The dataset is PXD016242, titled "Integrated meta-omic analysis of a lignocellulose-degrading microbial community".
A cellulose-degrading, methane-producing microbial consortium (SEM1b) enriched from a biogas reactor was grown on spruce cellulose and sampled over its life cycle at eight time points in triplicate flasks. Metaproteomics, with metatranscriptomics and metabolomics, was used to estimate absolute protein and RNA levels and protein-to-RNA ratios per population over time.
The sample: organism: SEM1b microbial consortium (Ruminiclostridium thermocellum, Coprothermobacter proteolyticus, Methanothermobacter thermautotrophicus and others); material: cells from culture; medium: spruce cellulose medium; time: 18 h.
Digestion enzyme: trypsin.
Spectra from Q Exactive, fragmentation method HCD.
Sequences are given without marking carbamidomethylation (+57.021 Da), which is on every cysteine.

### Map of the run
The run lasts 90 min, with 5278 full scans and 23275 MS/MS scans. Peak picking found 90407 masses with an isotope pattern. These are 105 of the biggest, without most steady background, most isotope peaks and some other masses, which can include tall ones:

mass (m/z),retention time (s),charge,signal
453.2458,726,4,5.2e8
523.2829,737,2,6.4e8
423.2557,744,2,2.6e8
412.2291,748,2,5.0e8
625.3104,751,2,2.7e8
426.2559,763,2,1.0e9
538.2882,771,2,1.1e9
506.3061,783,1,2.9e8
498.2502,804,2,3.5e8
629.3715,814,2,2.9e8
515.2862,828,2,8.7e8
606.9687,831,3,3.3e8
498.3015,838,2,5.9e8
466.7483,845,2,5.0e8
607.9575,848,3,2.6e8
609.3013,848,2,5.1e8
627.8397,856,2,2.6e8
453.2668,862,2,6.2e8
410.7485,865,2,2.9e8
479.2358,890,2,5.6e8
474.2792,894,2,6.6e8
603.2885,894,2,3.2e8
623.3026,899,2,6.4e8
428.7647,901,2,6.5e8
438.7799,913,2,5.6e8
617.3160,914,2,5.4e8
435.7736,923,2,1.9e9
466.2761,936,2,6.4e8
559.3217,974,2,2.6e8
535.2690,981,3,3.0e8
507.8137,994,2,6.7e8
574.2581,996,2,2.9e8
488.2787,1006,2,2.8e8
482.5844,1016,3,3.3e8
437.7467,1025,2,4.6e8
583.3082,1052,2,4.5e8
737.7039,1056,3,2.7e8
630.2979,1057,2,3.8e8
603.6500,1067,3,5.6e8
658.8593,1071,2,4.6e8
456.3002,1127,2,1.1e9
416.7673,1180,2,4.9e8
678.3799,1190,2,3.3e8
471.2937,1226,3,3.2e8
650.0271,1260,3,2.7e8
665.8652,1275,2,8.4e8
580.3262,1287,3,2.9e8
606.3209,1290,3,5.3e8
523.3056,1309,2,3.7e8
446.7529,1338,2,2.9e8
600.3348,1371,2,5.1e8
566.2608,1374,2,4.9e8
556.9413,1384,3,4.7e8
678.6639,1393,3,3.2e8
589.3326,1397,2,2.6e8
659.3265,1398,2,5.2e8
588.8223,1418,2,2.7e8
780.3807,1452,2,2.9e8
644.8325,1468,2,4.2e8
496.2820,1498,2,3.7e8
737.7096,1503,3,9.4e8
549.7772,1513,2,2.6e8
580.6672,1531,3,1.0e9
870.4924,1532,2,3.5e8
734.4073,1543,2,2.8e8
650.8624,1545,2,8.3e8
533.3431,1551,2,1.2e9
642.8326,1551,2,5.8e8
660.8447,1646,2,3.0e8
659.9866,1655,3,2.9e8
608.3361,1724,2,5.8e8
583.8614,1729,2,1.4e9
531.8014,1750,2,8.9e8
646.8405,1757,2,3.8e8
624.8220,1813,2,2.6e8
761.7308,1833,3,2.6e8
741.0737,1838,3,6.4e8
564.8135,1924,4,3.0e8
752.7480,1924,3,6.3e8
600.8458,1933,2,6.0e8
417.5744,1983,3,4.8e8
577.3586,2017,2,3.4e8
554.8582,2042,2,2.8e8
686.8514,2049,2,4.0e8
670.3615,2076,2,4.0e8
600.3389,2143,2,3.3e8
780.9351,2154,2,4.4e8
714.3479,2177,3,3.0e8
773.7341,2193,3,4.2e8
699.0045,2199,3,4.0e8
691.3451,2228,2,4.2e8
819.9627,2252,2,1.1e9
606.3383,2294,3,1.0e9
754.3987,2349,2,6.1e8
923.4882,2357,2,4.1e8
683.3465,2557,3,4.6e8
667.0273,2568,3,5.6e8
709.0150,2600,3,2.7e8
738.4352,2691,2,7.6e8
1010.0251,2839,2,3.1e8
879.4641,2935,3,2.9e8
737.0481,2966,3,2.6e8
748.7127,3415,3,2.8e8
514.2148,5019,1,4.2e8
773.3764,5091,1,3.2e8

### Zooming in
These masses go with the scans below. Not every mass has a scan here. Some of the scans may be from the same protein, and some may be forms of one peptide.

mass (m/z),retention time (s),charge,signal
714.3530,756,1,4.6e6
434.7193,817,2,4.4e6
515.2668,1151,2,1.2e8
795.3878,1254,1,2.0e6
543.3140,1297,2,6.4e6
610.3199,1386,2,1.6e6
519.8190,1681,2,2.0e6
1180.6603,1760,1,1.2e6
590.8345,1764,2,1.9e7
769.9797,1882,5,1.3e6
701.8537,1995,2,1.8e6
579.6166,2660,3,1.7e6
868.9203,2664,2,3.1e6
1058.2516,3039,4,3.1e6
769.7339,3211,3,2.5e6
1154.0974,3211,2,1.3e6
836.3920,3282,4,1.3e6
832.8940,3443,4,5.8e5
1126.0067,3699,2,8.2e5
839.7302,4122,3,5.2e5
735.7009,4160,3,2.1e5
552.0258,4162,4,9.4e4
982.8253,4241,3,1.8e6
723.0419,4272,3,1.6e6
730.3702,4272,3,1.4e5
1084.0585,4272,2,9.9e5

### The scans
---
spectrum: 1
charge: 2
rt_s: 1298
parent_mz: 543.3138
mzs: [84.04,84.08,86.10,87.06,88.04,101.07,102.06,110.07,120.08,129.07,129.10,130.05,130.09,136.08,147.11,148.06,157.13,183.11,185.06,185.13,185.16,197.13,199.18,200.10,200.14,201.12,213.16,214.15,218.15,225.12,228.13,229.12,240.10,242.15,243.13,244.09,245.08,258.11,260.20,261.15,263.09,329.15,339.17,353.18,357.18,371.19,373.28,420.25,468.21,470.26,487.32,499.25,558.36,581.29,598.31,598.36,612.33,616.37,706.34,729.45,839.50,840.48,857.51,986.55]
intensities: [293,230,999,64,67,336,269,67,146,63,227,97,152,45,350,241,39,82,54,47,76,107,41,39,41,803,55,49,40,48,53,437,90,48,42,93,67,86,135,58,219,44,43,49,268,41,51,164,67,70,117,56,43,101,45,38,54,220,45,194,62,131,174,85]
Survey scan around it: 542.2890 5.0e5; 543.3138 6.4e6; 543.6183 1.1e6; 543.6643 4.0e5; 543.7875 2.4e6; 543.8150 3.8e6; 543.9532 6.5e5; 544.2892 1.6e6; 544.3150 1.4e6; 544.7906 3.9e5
Proposed sequence: VEQIENLLK
Reliability: confident
Marked peaks:
86.10,immonium L/I
201.12,a_2
229.12,b_2
147.11,y_1
101.07,immonium Q
84.04,immonium E-H2O
102.06,immonium E
357.18,b_3
84.08,immonium K-NH3
129.10,y_1-H2O
616.37,y_5
729.45,y_6
857.51,y_7
420.25,y_7-H2O²⁺
130.09,y_1-NH3
260.20,y_2
840.48,y_7-NH3
487.32,y_4
581.29,b_5-H2O
244.09,internal EN
240.10,internal EQ-H2O
258.11,internal EQ
986.55,y_8
470.26,b_4
87.06,immonium N
839.50,y_7-H2O
228.13,internal NL
373.28,y_3
214.15,internal QI-CO
353.18,internal EQI-H2O
225.12,internal IE-H2O
242.15,internal QI
339.17,b_3-H2O
243.13,internal IE
200.14,internal NL-CO
371.19,internal EQI
598.36,y_5-H2O

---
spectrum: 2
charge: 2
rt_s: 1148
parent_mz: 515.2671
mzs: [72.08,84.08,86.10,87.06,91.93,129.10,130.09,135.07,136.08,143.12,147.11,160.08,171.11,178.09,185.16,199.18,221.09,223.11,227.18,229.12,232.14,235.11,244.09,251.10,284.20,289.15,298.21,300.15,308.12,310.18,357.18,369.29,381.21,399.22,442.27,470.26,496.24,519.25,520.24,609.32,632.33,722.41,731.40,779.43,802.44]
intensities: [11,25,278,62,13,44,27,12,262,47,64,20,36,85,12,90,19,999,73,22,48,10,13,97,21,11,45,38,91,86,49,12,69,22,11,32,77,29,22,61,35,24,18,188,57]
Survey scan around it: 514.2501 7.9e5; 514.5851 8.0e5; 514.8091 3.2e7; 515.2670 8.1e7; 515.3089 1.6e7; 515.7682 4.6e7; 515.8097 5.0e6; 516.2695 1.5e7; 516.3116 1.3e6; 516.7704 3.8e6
Proposed sequence: SYGSDILFK
Reliability: unlikely
Marked peaks:
223.11,a_2
86.10,immonium L/I
136.08,immonium Y
779.43,y_7
251.10,b_2
308.12,b_3
199.18,internal IL-CO
227.18,internal IL
381.21,y_7-H2O²⁺
147.11,y_1
129.10,y_1-H2O
130.09,y_1-NH3
84.08,immonium K-NH3
722.41,y_6
229.12,internal DI
221.09,internal YG

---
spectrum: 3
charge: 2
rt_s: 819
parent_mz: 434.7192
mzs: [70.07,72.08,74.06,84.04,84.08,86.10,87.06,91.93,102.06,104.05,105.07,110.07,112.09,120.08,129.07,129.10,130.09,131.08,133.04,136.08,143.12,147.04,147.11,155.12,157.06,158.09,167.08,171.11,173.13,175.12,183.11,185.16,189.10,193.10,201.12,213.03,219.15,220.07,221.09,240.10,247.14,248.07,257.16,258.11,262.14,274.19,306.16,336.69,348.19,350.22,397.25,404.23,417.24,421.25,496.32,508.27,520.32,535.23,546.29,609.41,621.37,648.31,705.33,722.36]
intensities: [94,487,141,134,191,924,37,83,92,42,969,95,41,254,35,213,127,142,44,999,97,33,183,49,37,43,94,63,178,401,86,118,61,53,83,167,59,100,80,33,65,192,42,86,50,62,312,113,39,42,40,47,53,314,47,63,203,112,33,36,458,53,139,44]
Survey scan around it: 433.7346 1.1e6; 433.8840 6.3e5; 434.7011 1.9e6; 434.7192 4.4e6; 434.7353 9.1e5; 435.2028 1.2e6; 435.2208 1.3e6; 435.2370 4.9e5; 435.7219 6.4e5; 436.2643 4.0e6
Proposed sequence: SCTVFVR
Reliability: confident
Marked peaks:
72.08,immonium V
621.37,y_5
175.12,y_1
421.25,y_3
120.08,immonium F
520.32,y_4
248.07,b_2
74.06,immonium T
220.07,a_2
274.19,y_2
404.23,y_3-NH3
133.04,immonium C(cam)
158.09,y_1-NH3
257.16,y_2-NH3
112.09,immonium R-NH3
348.19,internal TVF

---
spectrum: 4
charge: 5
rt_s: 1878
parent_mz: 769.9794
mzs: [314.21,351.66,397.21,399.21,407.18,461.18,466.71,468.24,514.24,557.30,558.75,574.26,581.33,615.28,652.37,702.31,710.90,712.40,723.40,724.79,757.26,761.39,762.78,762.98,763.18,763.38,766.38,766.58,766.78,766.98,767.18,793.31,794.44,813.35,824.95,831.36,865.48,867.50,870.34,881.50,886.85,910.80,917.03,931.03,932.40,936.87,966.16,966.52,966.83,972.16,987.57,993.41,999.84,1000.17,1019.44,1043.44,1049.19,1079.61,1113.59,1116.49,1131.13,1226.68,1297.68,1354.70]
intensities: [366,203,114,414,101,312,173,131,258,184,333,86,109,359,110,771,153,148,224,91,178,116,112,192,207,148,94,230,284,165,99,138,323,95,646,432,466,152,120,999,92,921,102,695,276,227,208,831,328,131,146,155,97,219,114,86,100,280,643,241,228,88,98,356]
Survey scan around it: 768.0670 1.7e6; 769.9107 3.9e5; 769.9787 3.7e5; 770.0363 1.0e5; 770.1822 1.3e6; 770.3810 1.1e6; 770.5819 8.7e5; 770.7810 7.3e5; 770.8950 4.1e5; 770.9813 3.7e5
Proposed sequence: RIPEILANLREDDLLVITADHGCDPSTESTDHSR
Reliability: probable
Marked peaks:
881.50,b_15²⁺
910.80,b_24³⁺
702.31,y_6
931.03,b_16²⁺
824.95,b_14²⁺
831.36,y_7
399.21,y_3
314.21,internal VIT
615.28,y_5
558.75,y_10²⁺
766.78,p-NH3⁵⁺ isotope
932.40,y_8
514.24,y_4
1116.49,y_10
766.58,p-NH3⁵⁺
1131.13,b_20²⁺
936.87,y_17²⁺
351.66,y_6²⁺
466.71,y_8²⁺
766.98,p-NH3⁵⁺ 2nd isotope
993.41,y_18²⁺
710.90,b_12²⁺
987.57,b_17²⁺
793.31,y_14²⁺
972.16,b_26³⁺
1019.44,y_9
407.18,y_7-H2O²⁺
767.18,p-NH3⁵⁺ 3rd isotope
813.35,y_7-H2O
766.38,p-H2O⁵⁺
724.79,y_13²⁺

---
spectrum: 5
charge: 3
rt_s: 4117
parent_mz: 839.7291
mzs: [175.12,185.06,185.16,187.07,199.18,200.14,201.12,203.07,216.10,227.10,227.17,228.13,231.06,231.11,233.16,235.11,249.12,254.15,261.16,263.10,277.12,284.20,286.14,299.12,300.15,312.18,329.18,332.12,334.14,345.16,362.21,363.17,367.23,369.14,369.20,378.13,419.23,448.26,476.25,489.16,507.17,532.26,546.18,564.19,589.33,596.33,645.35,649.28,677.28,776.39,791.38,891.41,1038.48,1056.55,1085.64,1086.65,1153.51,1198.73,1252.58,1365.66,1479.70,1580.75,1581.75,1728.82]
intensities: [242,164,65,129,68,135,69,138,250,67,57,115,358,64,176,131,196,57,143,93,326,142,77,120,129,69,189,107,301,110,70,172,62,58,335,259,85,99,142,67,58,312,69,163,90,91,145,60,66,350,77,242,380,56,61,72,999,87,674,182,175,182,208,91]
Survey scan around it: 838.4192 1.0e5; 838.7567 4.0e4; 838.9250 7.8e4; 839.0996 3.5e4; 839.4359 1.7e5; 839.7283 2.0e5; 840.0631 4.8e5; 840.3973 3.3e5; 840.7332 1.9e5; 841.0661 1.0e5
Proposed sequence: DDFEGILFTNLVDFDMLYGHR
Reliability: confident
Marked peaks:
1153.51,y_9
1252.58,y_10
1038.48,b_9
231.06,b_2
776.39,y_6
369.20,y_3
277.12,internal FE
532.26,y_4
334.14,internal FEG
378.13,b_3
216.10,internal TN
891.41,y_7
175.12,y_1
1581.75,y_13 isotope
249.12,internal FT
329.18,internal TNL
1365.66,y_11
1580.75,y_13
233.16,internal LF-CO
1479.70,b_13
363.17,internal FTN
564.19,b_5
645.35,y_5
261.16,internal LF
284.20,internal GIL
476.25,internal LFTN
203.07,a_2
200.14,internal NL-CO
235.11,internal DF-CO
187.07,internal EG
300.15,internal EGI
228.13,internal NL
345.16,internal FTN-H2O
263.10,internal DF
362.21,internal LFT
546.18,b_5-H2O
312.18,y_2
199.18,internal IL-CO
489.16,b_4-H2O
677.28,b_6
231.11,internal FT-H2O
649.28,a_6
507.17,b_4
227.17,internal IL

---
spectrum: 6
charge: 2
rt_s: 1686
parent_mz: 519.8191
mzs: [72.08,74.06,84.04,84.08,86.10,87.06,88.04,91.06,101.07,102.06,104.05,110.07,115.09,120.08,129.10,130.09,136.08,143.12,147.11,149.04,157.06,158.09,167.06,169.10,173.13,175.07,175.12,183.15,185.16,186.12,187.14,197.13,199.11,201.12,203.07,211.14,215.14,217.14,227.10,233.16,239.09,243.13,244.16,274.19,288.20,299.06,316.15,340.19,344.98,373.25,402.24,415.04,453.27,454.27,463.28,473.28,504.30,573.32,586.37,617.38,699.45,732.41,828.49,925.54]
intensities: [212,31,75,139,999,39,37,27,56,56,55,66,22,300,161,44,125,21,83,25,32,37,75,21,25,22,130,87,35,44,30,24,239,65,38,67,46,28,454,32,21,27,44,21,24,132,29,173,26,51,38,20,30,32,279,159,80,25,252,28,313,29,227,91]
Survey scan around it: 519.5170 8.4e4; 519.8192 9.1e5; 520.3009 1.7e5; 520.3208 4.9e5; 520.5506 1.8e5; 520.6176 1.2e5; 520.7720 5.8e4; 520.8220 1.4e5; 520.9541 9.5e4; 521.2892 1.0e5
Proposed sequence: IPEILANLR
Reliability: confident
Marked peaks:
86.10,immonium L/I
227.10,internal PE
699.45,y_6
463.28,y_8²⁺
586.37,y_5
199.11,internal PE-CO
828.49,y_7
340.19,b_3
473.28,y_4
175.12,y_1
925.54,y_8
183.15,a_2
84.04,immonium E-H2O
211.14,b_2
102.06,immonium E
215.14,internal EI-CO
87.06,immonium N
402.24,y_3
158.09,y_1-NH3
454.27,y_8-H2O²⁺
453.27,b_4
243.13,internal EI
288.20,y_2
Looks chimeric with: SDIVKDGIDIMVVR/3 at m/z 520.62, with b_2 203.07, y_2 274.19, b_3 316.15, y_3 373.25, y_4 504.30, y_5 617.38, y_6 732.41

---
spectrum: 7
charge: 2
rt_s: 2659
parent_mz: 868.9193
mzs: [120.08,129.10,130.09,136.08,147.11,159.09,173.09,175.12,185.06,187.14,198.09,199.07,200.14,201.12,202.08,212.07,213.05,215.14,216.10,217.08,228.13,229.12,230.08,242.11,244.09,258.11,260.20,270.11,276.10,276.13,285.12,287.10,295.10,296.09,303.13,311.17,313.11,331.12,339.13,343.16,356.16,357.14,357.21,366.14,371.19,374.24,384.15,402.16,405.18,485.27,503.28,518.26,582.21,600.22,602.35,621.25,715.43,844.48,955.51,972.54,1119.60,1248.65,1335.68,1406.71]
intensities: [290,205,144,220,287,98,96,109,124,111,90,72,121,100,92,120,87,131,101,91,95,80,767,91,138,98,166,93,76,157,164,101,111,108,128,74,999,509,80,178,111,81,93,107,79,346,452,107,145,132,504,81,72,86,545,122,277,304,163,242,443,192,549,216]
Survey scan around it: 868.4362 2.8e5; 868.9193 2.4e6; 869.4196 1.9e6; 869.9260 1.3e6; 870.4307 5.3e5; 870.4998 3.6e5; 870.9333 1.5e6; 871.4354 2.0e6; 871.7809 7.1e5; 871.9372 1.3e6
Proposed sequence: DNTASEFQEIVENIK
Reliability: confident
Marked peaks:
313.11,b_3-H2O
230.08,b_2
1335.68,y_11
602.35,y_5
331.12,b_3
503.28,y_4
384.15,b_4-H2O
1119.60,y_9
374.24,y_3
844.48,y_7
120.08,immonium F
147.11,y_1
715.43,y_6
972.54,y_8
1406.71,y_12
129.10,y_1-H2O
1248.65,y_10
343.16,internal VEN
260.20,y_2
955.51,y_8-NH3
276.13,internal FQ
405.18,internal EFQ
130.09,y_1-NH3
244.09,internal EN
485.27,y_4-H2O
303.13,a_3
200.14,internal NI-CO
212.07,b_2-H2O
402.16,b_4
216.10,internal NT
201.12,internal VE-CO
258.11,internal QE
173.09,internal TA
228.13,internal NI
357.21,y_3-NH3
202.08,a_2
217.08,internal SE
198.09,internal NT-H2O
213.05,b_2-NH3
600.22,b_6-H2O
518.26,internal FQEI
229.12,internal VE
371.19,internal QEI
199.07,internal SE-H2O

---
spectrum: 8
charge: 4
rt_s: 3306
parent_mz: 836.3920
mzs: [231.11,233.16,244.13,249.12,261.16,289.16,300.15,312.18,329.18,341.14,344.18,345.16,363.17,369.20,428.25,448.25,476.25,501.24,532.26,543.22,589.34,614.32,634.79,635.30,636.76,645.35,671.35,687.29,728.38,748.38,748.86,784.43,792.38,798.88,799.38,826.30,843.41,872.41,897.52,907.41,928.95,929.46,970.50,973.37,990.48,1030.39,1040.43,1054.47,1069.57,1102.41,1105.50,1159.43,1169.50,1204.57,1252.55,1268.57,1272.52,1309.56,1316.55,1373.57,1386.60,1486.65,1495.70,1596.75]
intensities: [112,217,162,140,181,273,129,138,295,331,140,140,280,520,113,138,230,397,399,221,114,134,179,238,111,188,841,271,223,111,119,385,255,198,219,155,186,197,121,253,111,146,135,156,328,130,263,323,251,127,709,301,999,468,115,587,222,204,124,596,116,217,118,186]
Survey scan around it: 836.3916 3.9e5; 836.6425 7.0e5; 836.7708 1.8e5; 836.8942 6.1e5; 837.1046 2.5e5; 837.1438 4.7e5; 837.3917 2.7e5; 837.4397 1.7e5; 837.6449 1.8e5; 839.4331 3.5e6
Compared with scan 5, the neutral mass is about 825.37 Da heavier. Shared peaks include that scan's y_2, y_3, y_4 and y_5.
Proposed sequence: TLEYM[Oxidation]RDDFEGILFTNLVDFDM[Oxidation]LYGHR
Reliability: confident
Marked peaks:
1169.50,y_9
1105.50,y_9-CH4SO
1373.57,b_11
1268.57,y_10
369.20,y_3
1204.57,y_10-CH4SO
532.26,y_4
990.48,y_8-CH4SO
1054.47,y_8
329.18,internal TNL
363.17,internal FTN
687.29,b_11²⁺
1040.43,b_8
792.38,y_6
907.41,y_7
476.25,internal LFTN
728.38,y_6-CH4SO
799.38,y_13²⁺ isotope
1486.65,b_12
1309.56,b_11-CH4SO
798.88,y_13²⁺
872.41,y_14²⁺
645.35,y_5
843.41,y_7-CH4SO
1596.75,y_13
634.79,y_10²⁺
929.46,y_15²⁺ isotope
344.18,b_3
345.16,internal FTN-H2O
312.18,y_2
300.15,internal EGI
1316.55,b_10
1495.70,y_12
1252.55,b_10-CH4SO
428.25,internal TNLV
928.95,y_15²⁺

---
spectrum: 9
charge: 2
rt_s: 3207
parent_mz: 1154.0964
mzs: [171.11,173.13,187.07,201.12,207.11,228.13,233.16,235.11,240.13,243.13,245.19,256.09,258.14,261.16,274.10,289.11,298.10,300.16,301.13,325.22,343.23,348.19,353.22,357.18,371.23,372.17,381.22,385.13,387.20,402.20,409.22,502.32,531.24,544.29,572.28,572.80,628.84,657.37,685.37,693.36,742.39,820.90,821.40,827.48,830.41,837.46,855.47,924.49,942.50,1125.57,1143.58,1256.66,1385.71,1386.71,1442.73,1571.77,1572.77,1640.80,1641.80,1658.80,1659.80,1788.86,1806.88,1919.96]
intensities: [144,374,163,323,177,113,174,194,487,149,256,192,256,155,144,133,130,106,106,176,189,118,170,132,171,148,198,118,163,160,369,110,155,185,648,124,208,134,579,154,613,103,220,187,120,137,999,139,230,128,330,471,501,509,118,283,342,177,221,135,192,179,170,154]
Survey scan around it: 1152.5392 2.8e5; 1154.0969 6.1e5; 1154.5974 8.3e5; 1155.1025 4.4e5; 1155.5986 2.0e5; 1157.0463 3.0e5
Proposed sequence: TVAHYLGISSNLEGESFLGSIL
Reliability: confident
Marked peaks:
855.47,b_8
572.28,b_5
742.39,b_7
685.37,b_6
1386.71,b_13 isotope
1385.71,b_13
240.13,internal GIS-H2O
1256.66,b_12
173.13,a_2
409.22,b_4
1572.77,b_15 isotope
1143.58,b_11
201.12,b_2
1571.77,b_15
245.19,y_2
258.14,internal GIS
942.50,b_9
1641.80,b_16-H2O isotope
628.84,b_12²⁺
381.22,a_4
235.11,internal SF
1659.80,b_16 isotope
256.09,internal GES-H2O
827.48,a_8
544.29,a_5
207.11,internal SF-CO
1640.80,b_16-H2O
233.16,internal FL-CO
371.23,y_4-H2O
187.07,internal EG
402.20,internal ISSN
261.16,internal FL
693.36,b_13²⁺
243.13,internal LE
372.17,internal AHY
171.11,internal VA
274.10,internal GES
924.49,b_9-H2O
837.46,b_8-H2O
1658.80,b_16
657.37,a_6
289.11,internal SSN
357.18,internal NLE
1125.57,b_11-H2O
1442.73,b_14
348.19,internal SFL
228.13,internal NL
502.32,y_5
300.16,internal LEG
301.13,internal HY
820.90,b_16-H2O²⁺

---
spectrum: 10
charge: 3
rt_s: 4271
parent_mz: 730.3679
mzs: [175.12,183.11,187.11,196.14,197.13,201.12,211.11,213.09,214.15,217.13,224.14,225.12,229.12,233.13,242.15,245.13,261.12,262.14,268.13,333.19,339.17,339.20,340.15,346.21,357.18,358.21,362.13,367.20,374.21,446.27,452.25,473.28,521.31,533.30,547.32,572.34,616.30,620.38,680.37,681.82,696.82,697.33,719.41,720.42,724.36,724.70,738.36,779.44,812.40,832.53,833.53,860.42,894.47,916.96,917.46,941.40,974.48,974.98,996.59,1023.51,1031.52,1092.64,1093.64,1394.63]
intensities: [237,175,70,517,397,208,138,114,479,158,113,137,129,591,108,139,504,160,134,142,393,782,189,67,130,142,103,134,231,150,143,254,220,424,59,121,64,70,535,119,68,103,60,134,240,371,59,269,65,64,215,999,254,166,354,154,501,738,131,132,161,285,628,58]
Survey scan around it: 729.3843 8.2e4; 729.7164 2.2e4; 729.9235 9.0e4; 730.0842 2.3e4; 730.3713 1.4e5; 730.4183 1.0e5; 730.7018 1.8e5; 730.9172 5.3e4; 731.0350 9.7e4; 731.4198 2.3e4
Proposed sequence: QIDLPFLMSVEDVFSITGR with a sodium ion in place of a proton (+21.982 Da); the site is not settled
Reliability: probable
Marked peaks:
860.42,y_15²⁺
974.98,y_17²⁺ isotope
680.37,y_6
974.48,y_17²⁺
214.15,a_2
533.30,y_5
339.17,b_3-H2O
724.70,p-NH3³⁺
917.46,y_16²⁺ isotope
779.44,y_7
894.47,y_8
724.36,p-H2O³⁺
175.12,y_1
201.12,internal SI
340.15,b_3-NH3
183.11,internal SI-H2O
916.96,y_16²⁺
217.13,internal PF-CO
446.27,y_4
452.25,b_4-H2O
333.19,y_3
358.21,internal LPF
245.13,internal PF
225.12,b_2-NH3
357.18,b_3
229.12,internal ID
681.82,y_12²⁺
224.14,b_2-H2O
242.15,b_2
187.11,internal SV
616.30,y_11²⁺
738.36,y_13²⁺

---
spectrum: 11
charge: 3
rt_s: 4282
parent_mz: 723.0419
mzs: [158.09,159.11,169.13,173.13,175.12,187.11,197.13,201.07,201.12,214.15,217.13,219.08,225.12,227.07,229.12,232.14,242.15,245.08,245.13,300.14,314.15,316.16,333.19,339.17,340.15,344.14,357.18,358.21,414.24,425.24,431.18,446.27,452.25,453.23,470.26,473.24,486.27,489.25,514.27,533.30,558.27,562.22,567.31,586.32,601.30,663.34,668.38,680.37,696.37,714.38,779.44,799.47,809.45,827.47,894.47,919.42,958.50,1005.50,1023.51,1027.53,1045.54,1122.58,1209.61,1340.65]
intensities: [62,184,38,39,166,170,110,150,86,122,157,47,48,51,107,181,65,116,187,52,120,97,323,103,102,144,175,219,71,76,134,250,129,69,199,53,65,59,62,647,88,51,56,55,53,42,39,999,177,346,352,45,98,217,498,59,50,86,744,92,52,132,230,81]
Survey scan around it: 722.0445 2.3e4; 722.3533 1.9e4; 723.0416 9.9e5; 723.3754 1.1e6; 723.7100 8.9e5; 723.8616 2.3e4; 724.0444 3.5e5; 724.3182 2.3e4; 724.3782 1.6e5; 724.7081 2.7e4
Compared with scan 10, the neutral mass is about 21.98 Da lighter. Recurring here: scan 10's b_3, y_1, y_3, y_4, y_5, y_6, y_7 and y_8.
Proposed sequence: QIDLPFLMSVEDVFSITGR
Reliability: confident
Marked peaks:
680.37,y_6
1023.51,y_9
533.30,y_5
894.47,y_8
779.44,y_7
714.38,b_6
333.19,y_3
446.27,y_4
1209.61,y_11
358.21,internal LPF
827.47,b_7
470.26,b_4
245.13,internal PF
159.11,internal SV-CO
232.14,y_2
696.37,b_6-H2O
357.18,b_3
187.11,internal SV
175.12,y_1
217.13,internal PF-CO
201.07,internal MS-H2O
344.14,internal VED
431.18,internal SVED
1122.58,y_10
452.25,b_4-H2O
214.15,a_2
245.08,internal ED
229.12,internal ID
339.17,b_3-H2O
340.15,b_3-NH3
809.45,b_7-H2O
316.16,y_3-NH3
1027.53,b_9-H2O
1005.50,y_9-H2O
201.12,internal SI
1340.65,y_12
453.23,b_4-NH3
242.15,b_2
158.09,y_1-NH3
489.25,internal PFLM
567.31,b_5
473.24,internal DLPF
1045.54,b_9
227.07,internal ED-H2O
958.50,b_8
225.12,b_2-NH3
219.08,internal MS
799.47,a_7
663.34,y_6-NH3
173.13,internal SI-CO

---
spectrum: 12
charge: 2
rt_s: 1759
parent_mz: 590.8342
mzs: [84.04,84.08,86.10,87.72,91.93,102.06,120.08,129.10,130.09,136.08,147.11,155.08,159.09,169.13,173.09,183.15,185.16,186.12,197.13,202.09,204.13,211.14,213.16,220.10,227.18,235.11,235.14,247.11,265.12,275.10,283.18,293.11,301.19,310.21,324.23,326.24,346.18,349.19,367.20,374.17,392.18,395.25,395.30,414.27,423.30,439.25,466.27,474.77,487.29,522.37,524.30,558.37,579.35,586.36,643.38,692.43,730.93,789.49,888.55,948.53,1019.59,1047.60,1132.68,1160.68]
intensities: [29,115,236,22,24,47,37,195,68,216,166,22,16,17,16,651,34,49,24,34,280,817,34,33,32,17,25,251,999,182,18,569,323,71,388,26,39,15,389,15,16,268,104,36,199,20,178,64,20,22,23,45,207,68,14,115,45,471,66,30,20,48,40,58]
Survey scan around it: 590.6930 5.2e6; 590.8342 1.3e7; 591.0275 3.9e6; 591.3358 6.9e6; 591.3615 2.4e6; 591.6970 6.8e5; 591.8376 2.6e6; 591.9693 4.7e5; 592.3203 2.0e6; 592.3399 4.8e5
Proposed sequence: EYVPLLVYGK
Reliability: confident
Marked peaks:
265.12,a_2
211.14,internal PL
183.15,internal PL-CO
293.11,b_2
789.49,y_7
367.20,y_3
324.23,internal PLL
204.13,y_2
395.25,y_7²⁺
86.10,immonium L/I
136.08,immonium Y
579.35,y_5
423.30,internal VPLL
129.10,y_1-H2O
275.10,b_2-H2O
466.27,y_4
147.11,y_1
84.08,immonium K-NH3
692.43,y_6
310.21,internal VPL
586.36,internal PLLVY
130.09,y_1-NH3
888.55,y_8
186.12,y_2-H2O
102.06,a_1
213.16,internal LV
185.16,internal LV-CO
227.18,internal LL
84.04,immonium E-H2O
326.24,internal LLV
197.13,internal VP
169.13,internal VP-CO
392.18,b_3
349.19,y_3-H2O
374.17,b_3-H2O
643.38,internal PLLVYG

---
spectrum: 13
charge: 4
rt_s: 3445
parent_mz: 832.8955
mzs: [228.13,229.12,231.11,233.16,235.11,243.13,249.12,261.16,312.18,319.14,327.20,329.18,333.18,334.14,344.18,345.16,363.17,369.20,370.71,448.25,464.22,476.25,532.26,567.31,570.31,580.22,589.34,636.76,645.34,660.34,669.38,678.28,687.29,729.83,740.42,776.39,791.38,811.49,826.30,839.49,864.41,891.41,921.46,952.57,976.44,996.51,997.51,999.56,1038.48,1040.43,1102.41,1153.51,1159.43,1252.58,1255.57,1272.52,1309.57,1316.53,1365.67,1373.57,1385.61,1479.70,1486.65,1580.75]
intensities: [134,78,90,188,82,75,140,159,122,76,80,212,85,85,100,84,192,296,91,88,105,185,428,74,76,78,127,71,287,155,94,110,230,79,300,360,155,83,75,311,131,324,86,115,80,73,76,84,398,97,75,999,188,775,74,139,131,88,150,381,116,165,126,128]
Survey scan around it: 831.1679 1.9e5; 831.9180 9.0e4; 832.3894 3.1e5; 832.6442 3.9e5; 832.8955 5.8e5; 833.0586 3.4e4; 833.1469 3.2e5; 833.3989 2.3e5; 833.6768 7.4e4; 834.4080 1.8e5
Proposed sequence: TLEYM[Oxidation]RDDFEGILFTNLVDFDMLYGHR with an M+2 precursor
Reliability: confident
Marked peaks:
1153.51,y_9
1252.58,y_10
532.26,y_4
1038.48,y_8
1373.57,b_11
776.39,y_6
891.41,y_7
369.20,y_3
645.34,y_5
687.29,b_11²⁺
329.18,internal TNL
363.17,internal FTN
233.16,internal LF-CO
476.25,internal LFTN
1479.70,y_12
261.16,internal LF
1365.67,y_11
249.12,internal FT
228.13,internal NL
864.41,y_14²⁺
1309.57,b_11-CH4SO
1580.75,y_13
1486.65,b_12
312.18,y_2
678.28,b_11-H2O²⁺
344.18,b_3
1040.43,b_8
231.11,internal FT-H2O
1316.53,b_10
334.14,internal FEG
345.16,internal FTN-H2O
976.44,b_8-CH4SO
327.20,internal NLV
243.13,internal LE

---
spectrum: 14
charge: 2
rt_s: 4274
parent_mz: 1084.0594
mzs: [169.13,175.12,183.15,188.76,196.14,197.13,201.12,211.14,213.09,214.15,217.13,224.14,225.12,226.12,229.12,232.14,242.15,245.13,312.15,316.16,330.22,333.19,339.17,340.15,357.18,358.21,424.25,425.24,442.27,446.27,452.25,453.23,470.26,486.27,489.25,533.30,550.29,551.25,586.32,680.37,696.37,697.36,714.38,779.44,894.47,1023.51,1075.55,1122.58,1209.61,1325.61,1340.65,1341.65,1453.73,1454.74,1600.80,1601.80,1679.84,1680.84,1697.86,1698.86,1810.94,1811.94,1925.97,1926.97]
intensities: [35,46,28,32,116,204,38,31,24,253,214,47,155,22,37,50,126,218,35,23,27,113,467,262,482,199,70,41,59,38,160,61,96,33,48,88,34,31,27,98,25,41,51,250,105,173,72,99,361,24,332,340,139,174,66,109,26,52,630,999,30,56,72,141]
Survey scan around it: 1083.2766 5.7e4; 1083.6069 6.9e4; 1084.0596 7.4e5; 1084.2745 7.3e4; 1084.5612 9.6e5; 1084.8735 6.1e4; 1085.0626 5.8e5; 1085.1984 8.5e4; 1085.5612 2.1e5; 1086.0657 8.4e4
The same neutral mass as scan 11, in a different charge state and at about the same time. Shared peaks include that scan's y_5, y_6, y_7, y_8, y_9, y_10, y_11 and y_12.
Proposed sequence: QIDLPFLMSVEDVFSITGR
Reliability: confident
Marked peaks:
1698.86,y_15 isotope
1697.86,y_15
357.18,b_3
339.17,b_3-H2O
1209.61,y_11
1341.65,y_12 isotope
1340.65,y_12
340.15,b_3-NH3
214.15,a_2
779.44,y_7
245.13,internal PF
217.13,internal PF-CO
358.21,internal LPF
1454.74,y_13 isotope
1023.51,y_9
452.25,b_4-H2O
225.12,b_2-NH3
1926.97,y_17 isotope
1453.73,y_13
242.15,b_2
333.19,y_3
1601.80,y_14 isotope
894.47,y_8
1122.58,y_10
680.37,y_6
470.26,b_4
533.30,y_5
1925.97,y_17
1600.80,y_14
453.23,b_4-NH3
442.27,a_4
1811.94,y_16 isotope
1680.84,y_15-NH3
714.38,b_6
232.14,y_2
489.25,internal PFLM
224.14,b_2-H2O
175.12,y_1
697.36,b_6-NH3
446.27,y_4
201.12,internal SI
229.12,internal ID
550.29,b_5-NH3
211.14,internal LP
1810.94,y_16
183.15,internal LP-CO
1679.84,y_15-H2O
696.37,b_6-H2O
316.16,y_3-NH3

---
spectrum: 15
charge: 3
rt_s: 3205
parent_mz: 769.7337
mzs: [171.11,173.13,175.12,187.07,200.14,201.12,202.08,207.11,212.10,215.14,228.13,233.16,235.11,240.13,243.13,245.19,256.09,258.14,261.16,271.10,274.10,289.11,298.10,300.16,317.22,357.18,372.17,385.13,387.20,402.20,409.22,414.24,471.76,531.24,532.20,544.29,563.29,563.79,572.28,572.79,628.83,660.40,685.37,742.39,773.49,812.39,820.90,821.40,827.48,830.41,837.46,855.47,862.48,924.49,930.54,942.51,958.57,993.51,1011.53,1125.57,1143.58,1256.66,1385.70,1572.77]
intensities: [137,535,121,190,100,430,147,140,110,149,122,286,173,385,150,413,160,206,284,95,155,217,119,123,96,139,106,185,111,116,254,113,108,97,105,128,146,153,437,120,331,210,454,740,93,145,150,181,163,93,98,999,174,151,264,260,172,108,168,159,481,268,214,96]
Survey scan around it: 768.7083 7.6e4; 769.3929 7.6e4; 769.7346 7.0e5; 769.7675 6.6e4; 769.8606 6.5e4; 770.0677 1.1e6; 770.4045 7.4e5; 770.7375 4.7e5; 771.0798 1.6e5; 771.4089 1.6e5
Same neutral mass as scan 9, at another charge and at about the same time. The peaks in common include that scan's b_7, b_8, b_9, b_11, b_12, b_12²⁺, b_13 and y_2.
Proposed sequence: TVAHYLGISSNLEGESFLGSIL
Reliability: confident
Marked peaks:
855.47,b_8
742.39,b_7
173.13,a_2
1143.58,b_11
685.37,b_6
572.28,b_5
201.12,b_2
245.19,y_2
240.13,internal GIS-H2O
628.83,b_12²⁺
233.16,internal FL-CO
261.16,internal FL
1256.66,b_12
942.51,b_9
409.22,b_4
289.11,internal SSN
1385.70,b_13
258.14,internal GIS
187.07,internal EG
821.40,b_16-NH3²⁺
235.11,internal SF
1011.53,b_10-H2O
827.48,a_8
256.09,internal GES-H2O
1125.57,b_11-H2O
274.10,internal GES
563.79,b_11-H2O²⁺ isotope
924.49,b_9-H2O
820.90,b_16-H2O²⁺
243.13,internal LE
215.14,internal LE-CO
202.08,internal SN
563.29,b_11-H2O²⁺
207.11,internal SF-CO
357.18,internal NLE
171.11,internal VA
544.29,a_5
300.16,internal LEG
228.13,internal NL
402.20,internal ISSN
471.76,b_9²⁺
372.17,internal AHY
200.14,internal NL-CO
837.46,b_8-H2O
271.10,internal SSN-H2O

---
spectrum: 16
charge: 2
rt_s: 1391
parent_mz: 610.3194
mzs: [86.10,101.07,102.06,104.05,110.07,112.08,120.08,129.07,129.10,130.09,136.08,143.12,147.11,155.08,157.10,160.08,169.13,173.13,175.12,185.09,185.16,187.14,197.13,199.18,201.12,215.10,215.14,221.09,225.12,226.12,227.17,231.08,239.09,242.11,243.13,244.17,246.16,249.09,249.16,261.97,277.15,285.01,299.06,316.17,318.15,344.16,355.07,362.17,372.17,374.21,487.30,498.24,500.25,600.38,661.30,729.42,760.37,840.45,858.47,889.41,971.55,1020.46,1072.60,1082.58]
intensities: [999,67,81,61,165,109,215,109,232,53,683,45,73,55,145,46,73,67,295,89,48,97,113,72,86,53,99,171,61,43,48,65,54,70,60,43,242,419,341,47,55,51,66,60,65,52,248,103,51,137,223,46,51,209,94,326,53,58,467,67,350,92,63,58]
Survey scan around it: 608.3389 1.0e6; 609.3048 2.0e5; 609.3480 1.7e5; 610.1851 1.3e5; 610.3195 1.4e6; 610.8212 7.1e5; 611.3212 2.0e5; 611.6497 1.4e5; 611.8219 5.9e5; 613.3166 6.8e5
Proposed sequence: M[Oxidation]TLEEIIQAR
Reliability: confident
Marked peaks:
86.10,immonium L/I
858.47,y_7
249.09,b_2
971.55,y_8
729.42,y_6
175.12,y_1
246.16,y_2
487.30,y_4
600.38,y_5
221.09,a_2
374.21,y_3
197.13,internal TL-H2O
362.17,b_3
215.14,internal TL
187.14,internal TL-CO
185.09,b_2-CH4SO
102.06,immonium E
199.18,internal II-CO
101.07,immonium Q
231.08,b_2-H2O
1072.60,y_9
104.05,immonium M
225.12,internal LE-H2O
243.13,internal LE
840.45,y_7-H2O
344.16,b_3-H2O
372.17,internal LEE
227.17,internal II

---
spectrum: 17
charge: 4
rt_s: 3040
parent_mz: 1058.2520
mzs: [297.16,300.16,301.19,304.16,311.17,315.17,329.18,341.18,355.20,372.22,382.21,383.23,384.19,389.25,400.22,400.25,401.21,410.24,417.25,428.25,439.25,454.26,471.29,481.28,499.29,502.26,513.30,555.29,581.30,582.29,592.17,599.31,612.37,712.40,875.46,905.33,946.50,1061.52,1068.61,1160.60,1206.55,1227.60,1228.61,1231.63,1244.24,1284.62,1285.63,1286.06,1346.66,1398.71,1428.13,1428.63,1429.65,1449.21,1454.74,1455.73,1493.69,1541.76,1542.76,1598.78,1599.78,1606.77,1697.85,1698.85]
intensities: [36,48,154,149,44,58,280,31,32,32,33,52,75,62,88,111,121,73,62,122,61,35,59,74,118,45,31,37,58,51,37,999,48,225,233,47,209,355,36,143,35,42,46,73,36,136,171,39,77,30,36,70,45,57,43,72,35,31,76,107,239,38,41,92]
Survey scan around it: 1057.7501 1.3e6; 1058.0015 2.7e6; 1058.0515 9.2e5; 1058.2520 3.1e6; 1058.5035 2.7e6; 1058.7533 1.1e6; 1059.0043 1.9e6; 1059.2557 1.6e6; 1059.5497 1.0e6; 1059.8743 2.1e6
Proposed sequence: GSALQALECDSNDPNHPAYKPILDLM[Oxidation]DAVDSYIPTPER with an M+1 precursor
Reliability: unlikely
Other candidates: GSALQALECDSNDPNH[Oxidation]PAYKPILDLMDAVDSYIPTPER with an M+1 precursor - unlikely; GSALQALECDSNDPNHP[Oxidation]AYKPILDLMDAVDSYIPTPER with an M+1 precursor - unlikely; GSALQALECDSNDP[Oxidation]NHPAYKPILDLMDAVDSYIPTPER with an M+1 precursor - unlikely
Marked peaks (top candidate):
599.31,y_5
329.18,b_4
875.46,y_7
712.40,y_6
301.19,a_4
304.16,y_2
401.21,y_3
400.22,internal SALQ
384.19,y_3-NH3
439.25,internal PILD
581.30,y_5-H2O
582.29,y_5-NH3
300.16,y_5²⁺
502.26,y_4
311.17,b_4-H2O

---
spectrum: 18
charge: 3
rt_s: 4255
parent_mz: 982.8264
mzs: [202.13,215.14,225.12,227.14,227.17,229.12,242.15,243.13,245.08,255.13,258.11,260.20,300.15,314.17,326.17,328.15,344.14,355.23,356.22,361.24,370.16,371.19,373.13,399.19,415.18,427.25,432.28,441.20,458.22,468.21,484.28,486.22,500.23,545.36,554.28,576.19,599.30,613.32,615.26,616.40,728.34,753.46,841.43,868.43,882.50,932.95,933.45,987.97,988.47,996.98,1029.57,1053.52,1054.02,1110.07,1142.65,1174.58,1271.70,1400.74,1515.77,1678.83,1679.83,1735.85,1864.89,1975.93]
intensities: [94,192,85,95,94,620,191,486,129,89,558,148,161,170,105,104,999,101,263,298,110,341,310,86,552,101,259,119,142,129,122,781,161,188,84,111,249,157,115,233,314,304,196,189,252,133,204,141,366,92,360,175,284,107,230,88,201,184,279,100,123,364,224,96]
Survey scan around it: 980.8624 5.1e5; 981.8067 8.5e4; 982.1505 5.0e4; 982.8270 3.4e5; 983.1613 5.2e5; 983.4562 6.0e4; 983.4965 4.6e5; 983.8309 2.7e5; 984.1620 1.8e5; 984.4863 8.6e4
Proposed sequence: DLDAALELLQEGYDEELFEHALATLK
Reliability: confident
Marked peaks:
344.14,b_3
486.22,b_5
229.12,b_2
258.11,internal QE
415.18,b_4
243.13,internal LE
988.47,y_17-NH3²⁺
1735.85,y_15
1029.57,y_9
371.19,internal LQE
728.34,b_7
753.46,y_7
361.24,y_3
1054.02,y_18²⁺ isotope
1515.77,y_13
356.22,internal LEL
432.28,y_4
882.50,y_8
599.30,b_6
616.40,y_6
1142.65,y_10
1864.89,y_16
933.45,y_16²⁺ isotope
1271.70,y_11
841.43,b_8
215.14,internal TL
242.15,internal LQ
868.43,y_15²⁺
545.36,y_5
1400.74,y_12
1053.52,y_18²⁺
314.17,internal ALE
300.15,internal LDA
260.20,y_2
458.22,a_5
987.97,y_17-H2O²⁺
932.95,y_16²⁺
468.21,b_5-H2O
245.08,internal DE
1679.83,y_14 isotope
484.28,internal ELLQ
1110.07,y_19²⁺
355.23,internal LLQ
427.25,internal ALEL
1678.83,y_14
1975.93,y_17-NH3
227.17,internal LL
996.98,y_17²⁺
1174.58,y_20²⁺
225.12,internal LE-H2O

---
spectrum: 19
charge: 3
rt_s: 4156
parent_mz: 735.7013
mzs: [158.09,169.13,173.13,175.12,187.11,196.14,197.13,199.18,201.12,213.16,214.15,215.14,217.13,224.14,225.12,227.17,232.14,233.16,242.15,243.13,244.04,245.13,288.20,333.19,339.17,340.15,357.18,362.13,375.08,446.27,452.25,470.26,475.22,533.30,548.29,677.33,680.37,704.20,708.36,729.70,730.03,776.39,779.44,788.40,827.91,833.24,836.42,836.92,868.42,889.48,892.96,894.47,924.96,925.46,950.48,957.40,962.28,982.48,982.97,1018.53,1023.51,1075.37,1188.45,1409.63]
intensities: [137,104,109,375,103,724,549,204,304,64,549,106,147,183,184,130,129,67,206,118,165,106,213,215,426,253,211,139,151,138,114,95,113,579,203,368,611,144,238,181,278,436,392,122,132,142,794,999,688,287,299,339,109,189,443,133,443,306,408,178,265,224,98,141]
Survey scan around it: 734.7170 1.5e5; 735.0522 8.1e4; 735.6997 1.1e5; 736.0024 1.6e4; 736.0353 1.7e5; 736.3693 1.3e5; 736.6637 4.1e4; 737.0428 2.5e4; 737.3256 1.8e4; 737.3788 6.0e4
Against scan 10, this peptide measures about 16.00 Da heavier. The peaks in common include scan 10's b_3, y_1, y_3, y_4, y_5, y_6, y_7 and y_8. Shifted by that mass, divided by the ion's charge: that scan's y_15²⁺ to 868.42, y_16²⁺ to 924.96, y_17²⁺ to 982.48.
Proposed sequence: QIDLPFLM[Oxidation]SVEDVFSITGR with a sodium ion in place of a proton (+21.982 Da) (unlocalised)
Reliability: probable
Marked peaks:
836.92,y_15-CH4SO²⁺ isotope
836.42,y_15-CH4SO²⁺
868.42,y_15²⁺
680.37,y_6
533.30,y_5
214.15,a_2
197.13,internal IT-H2O
950.48,y_17-CH4SO²⁺
339.17,b_3-H2O
982.97,y_17²⁺ isotope
779.44,y_7
175.12,y_1
894.47,y_8
982.48,y_17²⁺
201.12,internal SI
892.96,y_16-CH4SO²⁺
730.03,p-NH3³⁺
340.15,b_3-NH3
333.19,y_3
357.18,b_3
242.15,b_2
925.46,y_16²⁺ isotope
225.12,b_2-NH3
224.14,b_2-H2O
729.70,p-H2O³⁺
217.13,internal PF-CO
1409.63,b_12-NH3
446.27,y_4
158.09,y_1-NH3
232.14,y_2
452.25,b_4-H2O
173.13,internal SI-CO
924.96,y_16²⁺
245.13,internal PF
215.14,internal IT
187.11,internal SV
470.26,b_4

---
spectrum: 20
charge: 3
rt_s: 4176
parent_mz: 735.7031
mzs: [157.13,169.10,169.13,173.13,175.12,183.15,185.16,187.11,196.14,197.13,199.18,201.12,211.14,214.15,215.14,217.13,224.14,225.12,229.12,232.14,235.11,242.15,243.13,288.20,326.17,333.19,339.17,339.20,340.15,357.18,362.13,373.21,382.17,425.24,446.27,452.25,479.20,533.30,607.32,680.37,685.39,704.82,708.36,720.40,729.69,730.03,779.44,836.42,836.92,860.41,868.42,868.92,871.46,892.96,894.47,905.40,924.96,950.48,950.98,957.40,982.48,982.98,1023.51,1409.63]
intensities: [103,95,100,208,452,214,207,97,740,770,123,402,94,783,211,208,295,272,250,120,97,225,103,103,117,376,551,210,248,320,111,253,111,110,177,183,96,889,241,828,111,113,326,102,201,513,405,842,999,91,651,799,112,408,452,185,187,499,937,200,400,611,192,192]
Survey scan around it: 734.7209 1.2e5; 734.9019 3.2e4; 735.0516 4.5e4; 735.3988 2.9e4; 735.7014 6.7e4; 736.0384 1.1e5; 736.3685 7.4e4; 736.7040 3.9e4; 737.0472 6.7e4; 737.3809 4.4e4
Same precursor as scan 19 and at about the same time. The peaks in common include that scan's y_4, y_5, y_6, y_7, y_8, y_15²⁺, y_16²⁺ and y_17²⁺.
Proposed sequence: QIDLPFLM[Oxidation]SVEDVFSITGR with a sodium ion in place of a proton (+21.982 Da) (unlocalised)
Reliability: probable
Marked peaks:
836.92,y_15-CH4SO²⁺ isotope
950.98,y_17-CH4SO²⁺ isotope
533.30,y_5
836.42,y_15-CH4SO²⁺
680.37,y_6
868.92,y_15²⁺ isotope
214.15,a_2
197.13,internal IT-H2O
868.42,y_15²⁺
982.98,y_17²⁺ isotope
339.17,b_3-H2O
730.03,p-H2O³⁺ isotope
950.48,y_17-CH4SO²⁺
175.12,y_1
894.47,y_8
892.96,y_16-CH4SO²⁺
779.44,y_7
201.12,internal SI
982.48,y_17²⁺
333.19,y_3
357.18,b_3
224.14,b_2-H2O
225.12,b_2-NH3
229.12,internal ID
340.15,b_3-NH3
242.15,b_2
183.15,internal LP-CO
215.14,internal IT
173.13,internal SI-CO
729.69,p-H2O³⁺
1409.63,b_12-NH3
924.96,y_16²⁺
452.25,b_4-H2O
446.27,y_4
232.14,y_2
326.17,internal DLP
235.11,internal FS
187.11,internal SV
169.10,internal SV-H2O
211.14,internal LP

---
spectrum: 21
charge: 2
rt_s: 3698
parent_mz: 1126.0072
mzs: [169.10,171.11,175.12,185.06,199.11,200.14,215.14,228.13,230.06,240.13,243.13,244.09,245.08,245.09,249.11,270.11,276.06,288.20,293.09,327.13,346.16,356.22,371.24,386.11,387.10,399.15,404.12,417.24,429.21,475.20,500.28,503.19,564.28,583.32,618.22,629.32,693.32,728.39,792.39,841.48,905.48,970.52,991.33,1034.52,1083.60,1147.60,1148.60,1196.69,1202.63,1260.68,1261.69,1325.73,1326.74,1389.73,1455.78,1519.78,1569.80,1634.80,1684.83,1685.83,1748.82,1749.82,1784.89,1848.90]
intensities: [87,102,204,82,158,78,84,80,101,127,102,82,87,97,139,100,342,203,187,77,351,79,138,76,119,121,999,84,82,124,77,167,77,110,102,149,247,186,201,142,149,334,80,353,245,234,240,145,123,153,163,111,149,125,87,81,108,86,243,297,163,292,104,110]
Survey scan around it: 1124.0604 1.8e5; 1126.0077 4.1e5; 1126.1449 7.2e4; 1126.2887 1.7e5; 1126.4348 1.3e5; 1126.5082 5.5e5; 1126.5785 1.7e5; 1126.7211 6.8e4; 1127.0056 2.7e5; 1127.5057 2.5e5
Proposed sequence: CDQVDDEELIELVEM[Oxidation]E[Methyl]VR
Reliability: likely
Marked peaks:
404.12,b_3
1034.52,y_8
276.06,b_2
970.52,y_8-CH4SO
1685.83,y_14-CH4SO isotope
1749.82,y_14 isotope
693.32,y_5
1083.60,y_9-CH4SO
1684.83,y_14-CH4SO
1148.60,y_9 isotope
1147.60,y_9
175.12,y_1
792.39,y_6
728.39,y_6-CH4SO
503.19,b_4
1748.82,y_14
1261.69,y_10 isotope
1260.68,y_10
905.48,y_7
629.32,y_5-CH4SO
1326.74,y_11-CH4SO isotope
1196.69,y_10-CH4SO
841.48,y_7-CH4SO
1389.73,y_11
475.20,a_4
387.10,b_3-NH3
1325.73,y_11-CH4SO
1569.80,y_13-CH4SO
618.22,b_5
417.24,y_3
991.33,b_8
356.22,internal ELI
564.28,y_4
500.28,y_4-CH4SO
386.11,b_3-H2O

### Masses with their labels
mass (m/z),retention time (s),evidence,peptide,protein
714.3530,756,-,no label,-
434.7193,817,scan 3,SCTVFVR,prfB
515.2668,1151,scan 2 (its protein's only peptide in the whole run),SYGSDILFK (only a guess),"Sporulation peptidase YabG (A3DI23), if the peptide is right (rests on one peptide)"
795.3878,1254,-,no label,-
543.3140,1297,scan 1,VEQIENLLK,prfB
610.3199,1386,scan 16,M[Oxidation]TLEEIIQAR,prfB
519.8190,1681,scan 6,IPEILANLR,deoB
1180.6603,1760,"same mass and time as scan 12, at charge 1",EYVPLLVYGK,deoB
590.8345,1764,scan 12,EYVPLLVYGK,deoB
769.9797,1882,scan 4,RIPEILANLREDDLLVITADHGCDPSTESTDHSR,deoB
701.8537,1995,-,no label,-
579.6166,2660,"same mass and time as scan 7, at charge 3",DNTASEFQEIVENIK,prfB
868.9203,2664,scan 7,DNTASEFQEIVENIK,prfB
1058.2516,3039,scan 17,GSALQALECDSNDPNHPAYKPILDLM[Oxidation]DAVDSYIPTPER with an M+1 precursor (only a guess),"tuf, if the peptide is right"
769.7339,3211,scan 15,TVAHYLGISSNLEGESFLGSIL,deoB
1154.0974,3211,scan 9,TVAHYLGISSNLEGESFLGSIL,deoB
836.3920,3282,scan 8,TLEYM[Oxidation]RDDFEGILFTNLVDFDM[Oxidation]LYGHR,deoB
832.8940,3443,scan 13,TLEYM[Oxidation]RDDFEGILFTNLVDFDMLYGHR with an M+2 precursor,deoB
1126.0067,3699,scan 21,CDQVDDEELIELVEM[Oxidation]E[Methyl]VR (uncertain),"tuf, if the peptide is right"
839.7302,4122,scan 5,DDFEGILFTNLVDFDMLYGHR,deoB
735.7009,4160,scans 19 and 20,QIDLPFLM[Oxidation]SVEDVFSITGR + a sodium ion in place of a proton (+21.982 Da) (site open),tuf
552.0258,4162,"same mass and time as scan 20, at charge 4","QIDLPFLM[Oxidation]SVEDVFSITGR and a sodium ion in place of a proton (+21.982 Da), position not fixed by the fragments",tuf
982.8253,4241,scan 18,DLDAALELLQEGYDEELFEHALATLK,prfB
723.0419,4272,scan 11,QIDLPFLMSVEDVFSITGR,tuf
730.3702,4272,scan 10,"QIDLPFLMSVEDVFSITGR plus a sodium ion in place of a proton (+21.982 Da), site not determined",tuf
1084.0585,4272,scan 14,QIDLPFLMSVEDVFSITGR,tuf

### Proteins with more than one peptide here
- Scans 1, 3, 7, 16 and 18: 5 peptides of Peptide chain release factor 2 (prfB, B5Y946, Coprothermobacter proteolyticus). These scans cover residues 1-25, 69-103 and 177-183 of its 370 residues.
- Scans 4, 5, 6, 8, 9, 12, 13 and 15: 6 peptides of Phosphopentomutase (deoB, A3DD83, Acetivibrio thermocellus). These scans cover residues 262-288, 304-347 and 367-388 of its 388 residues.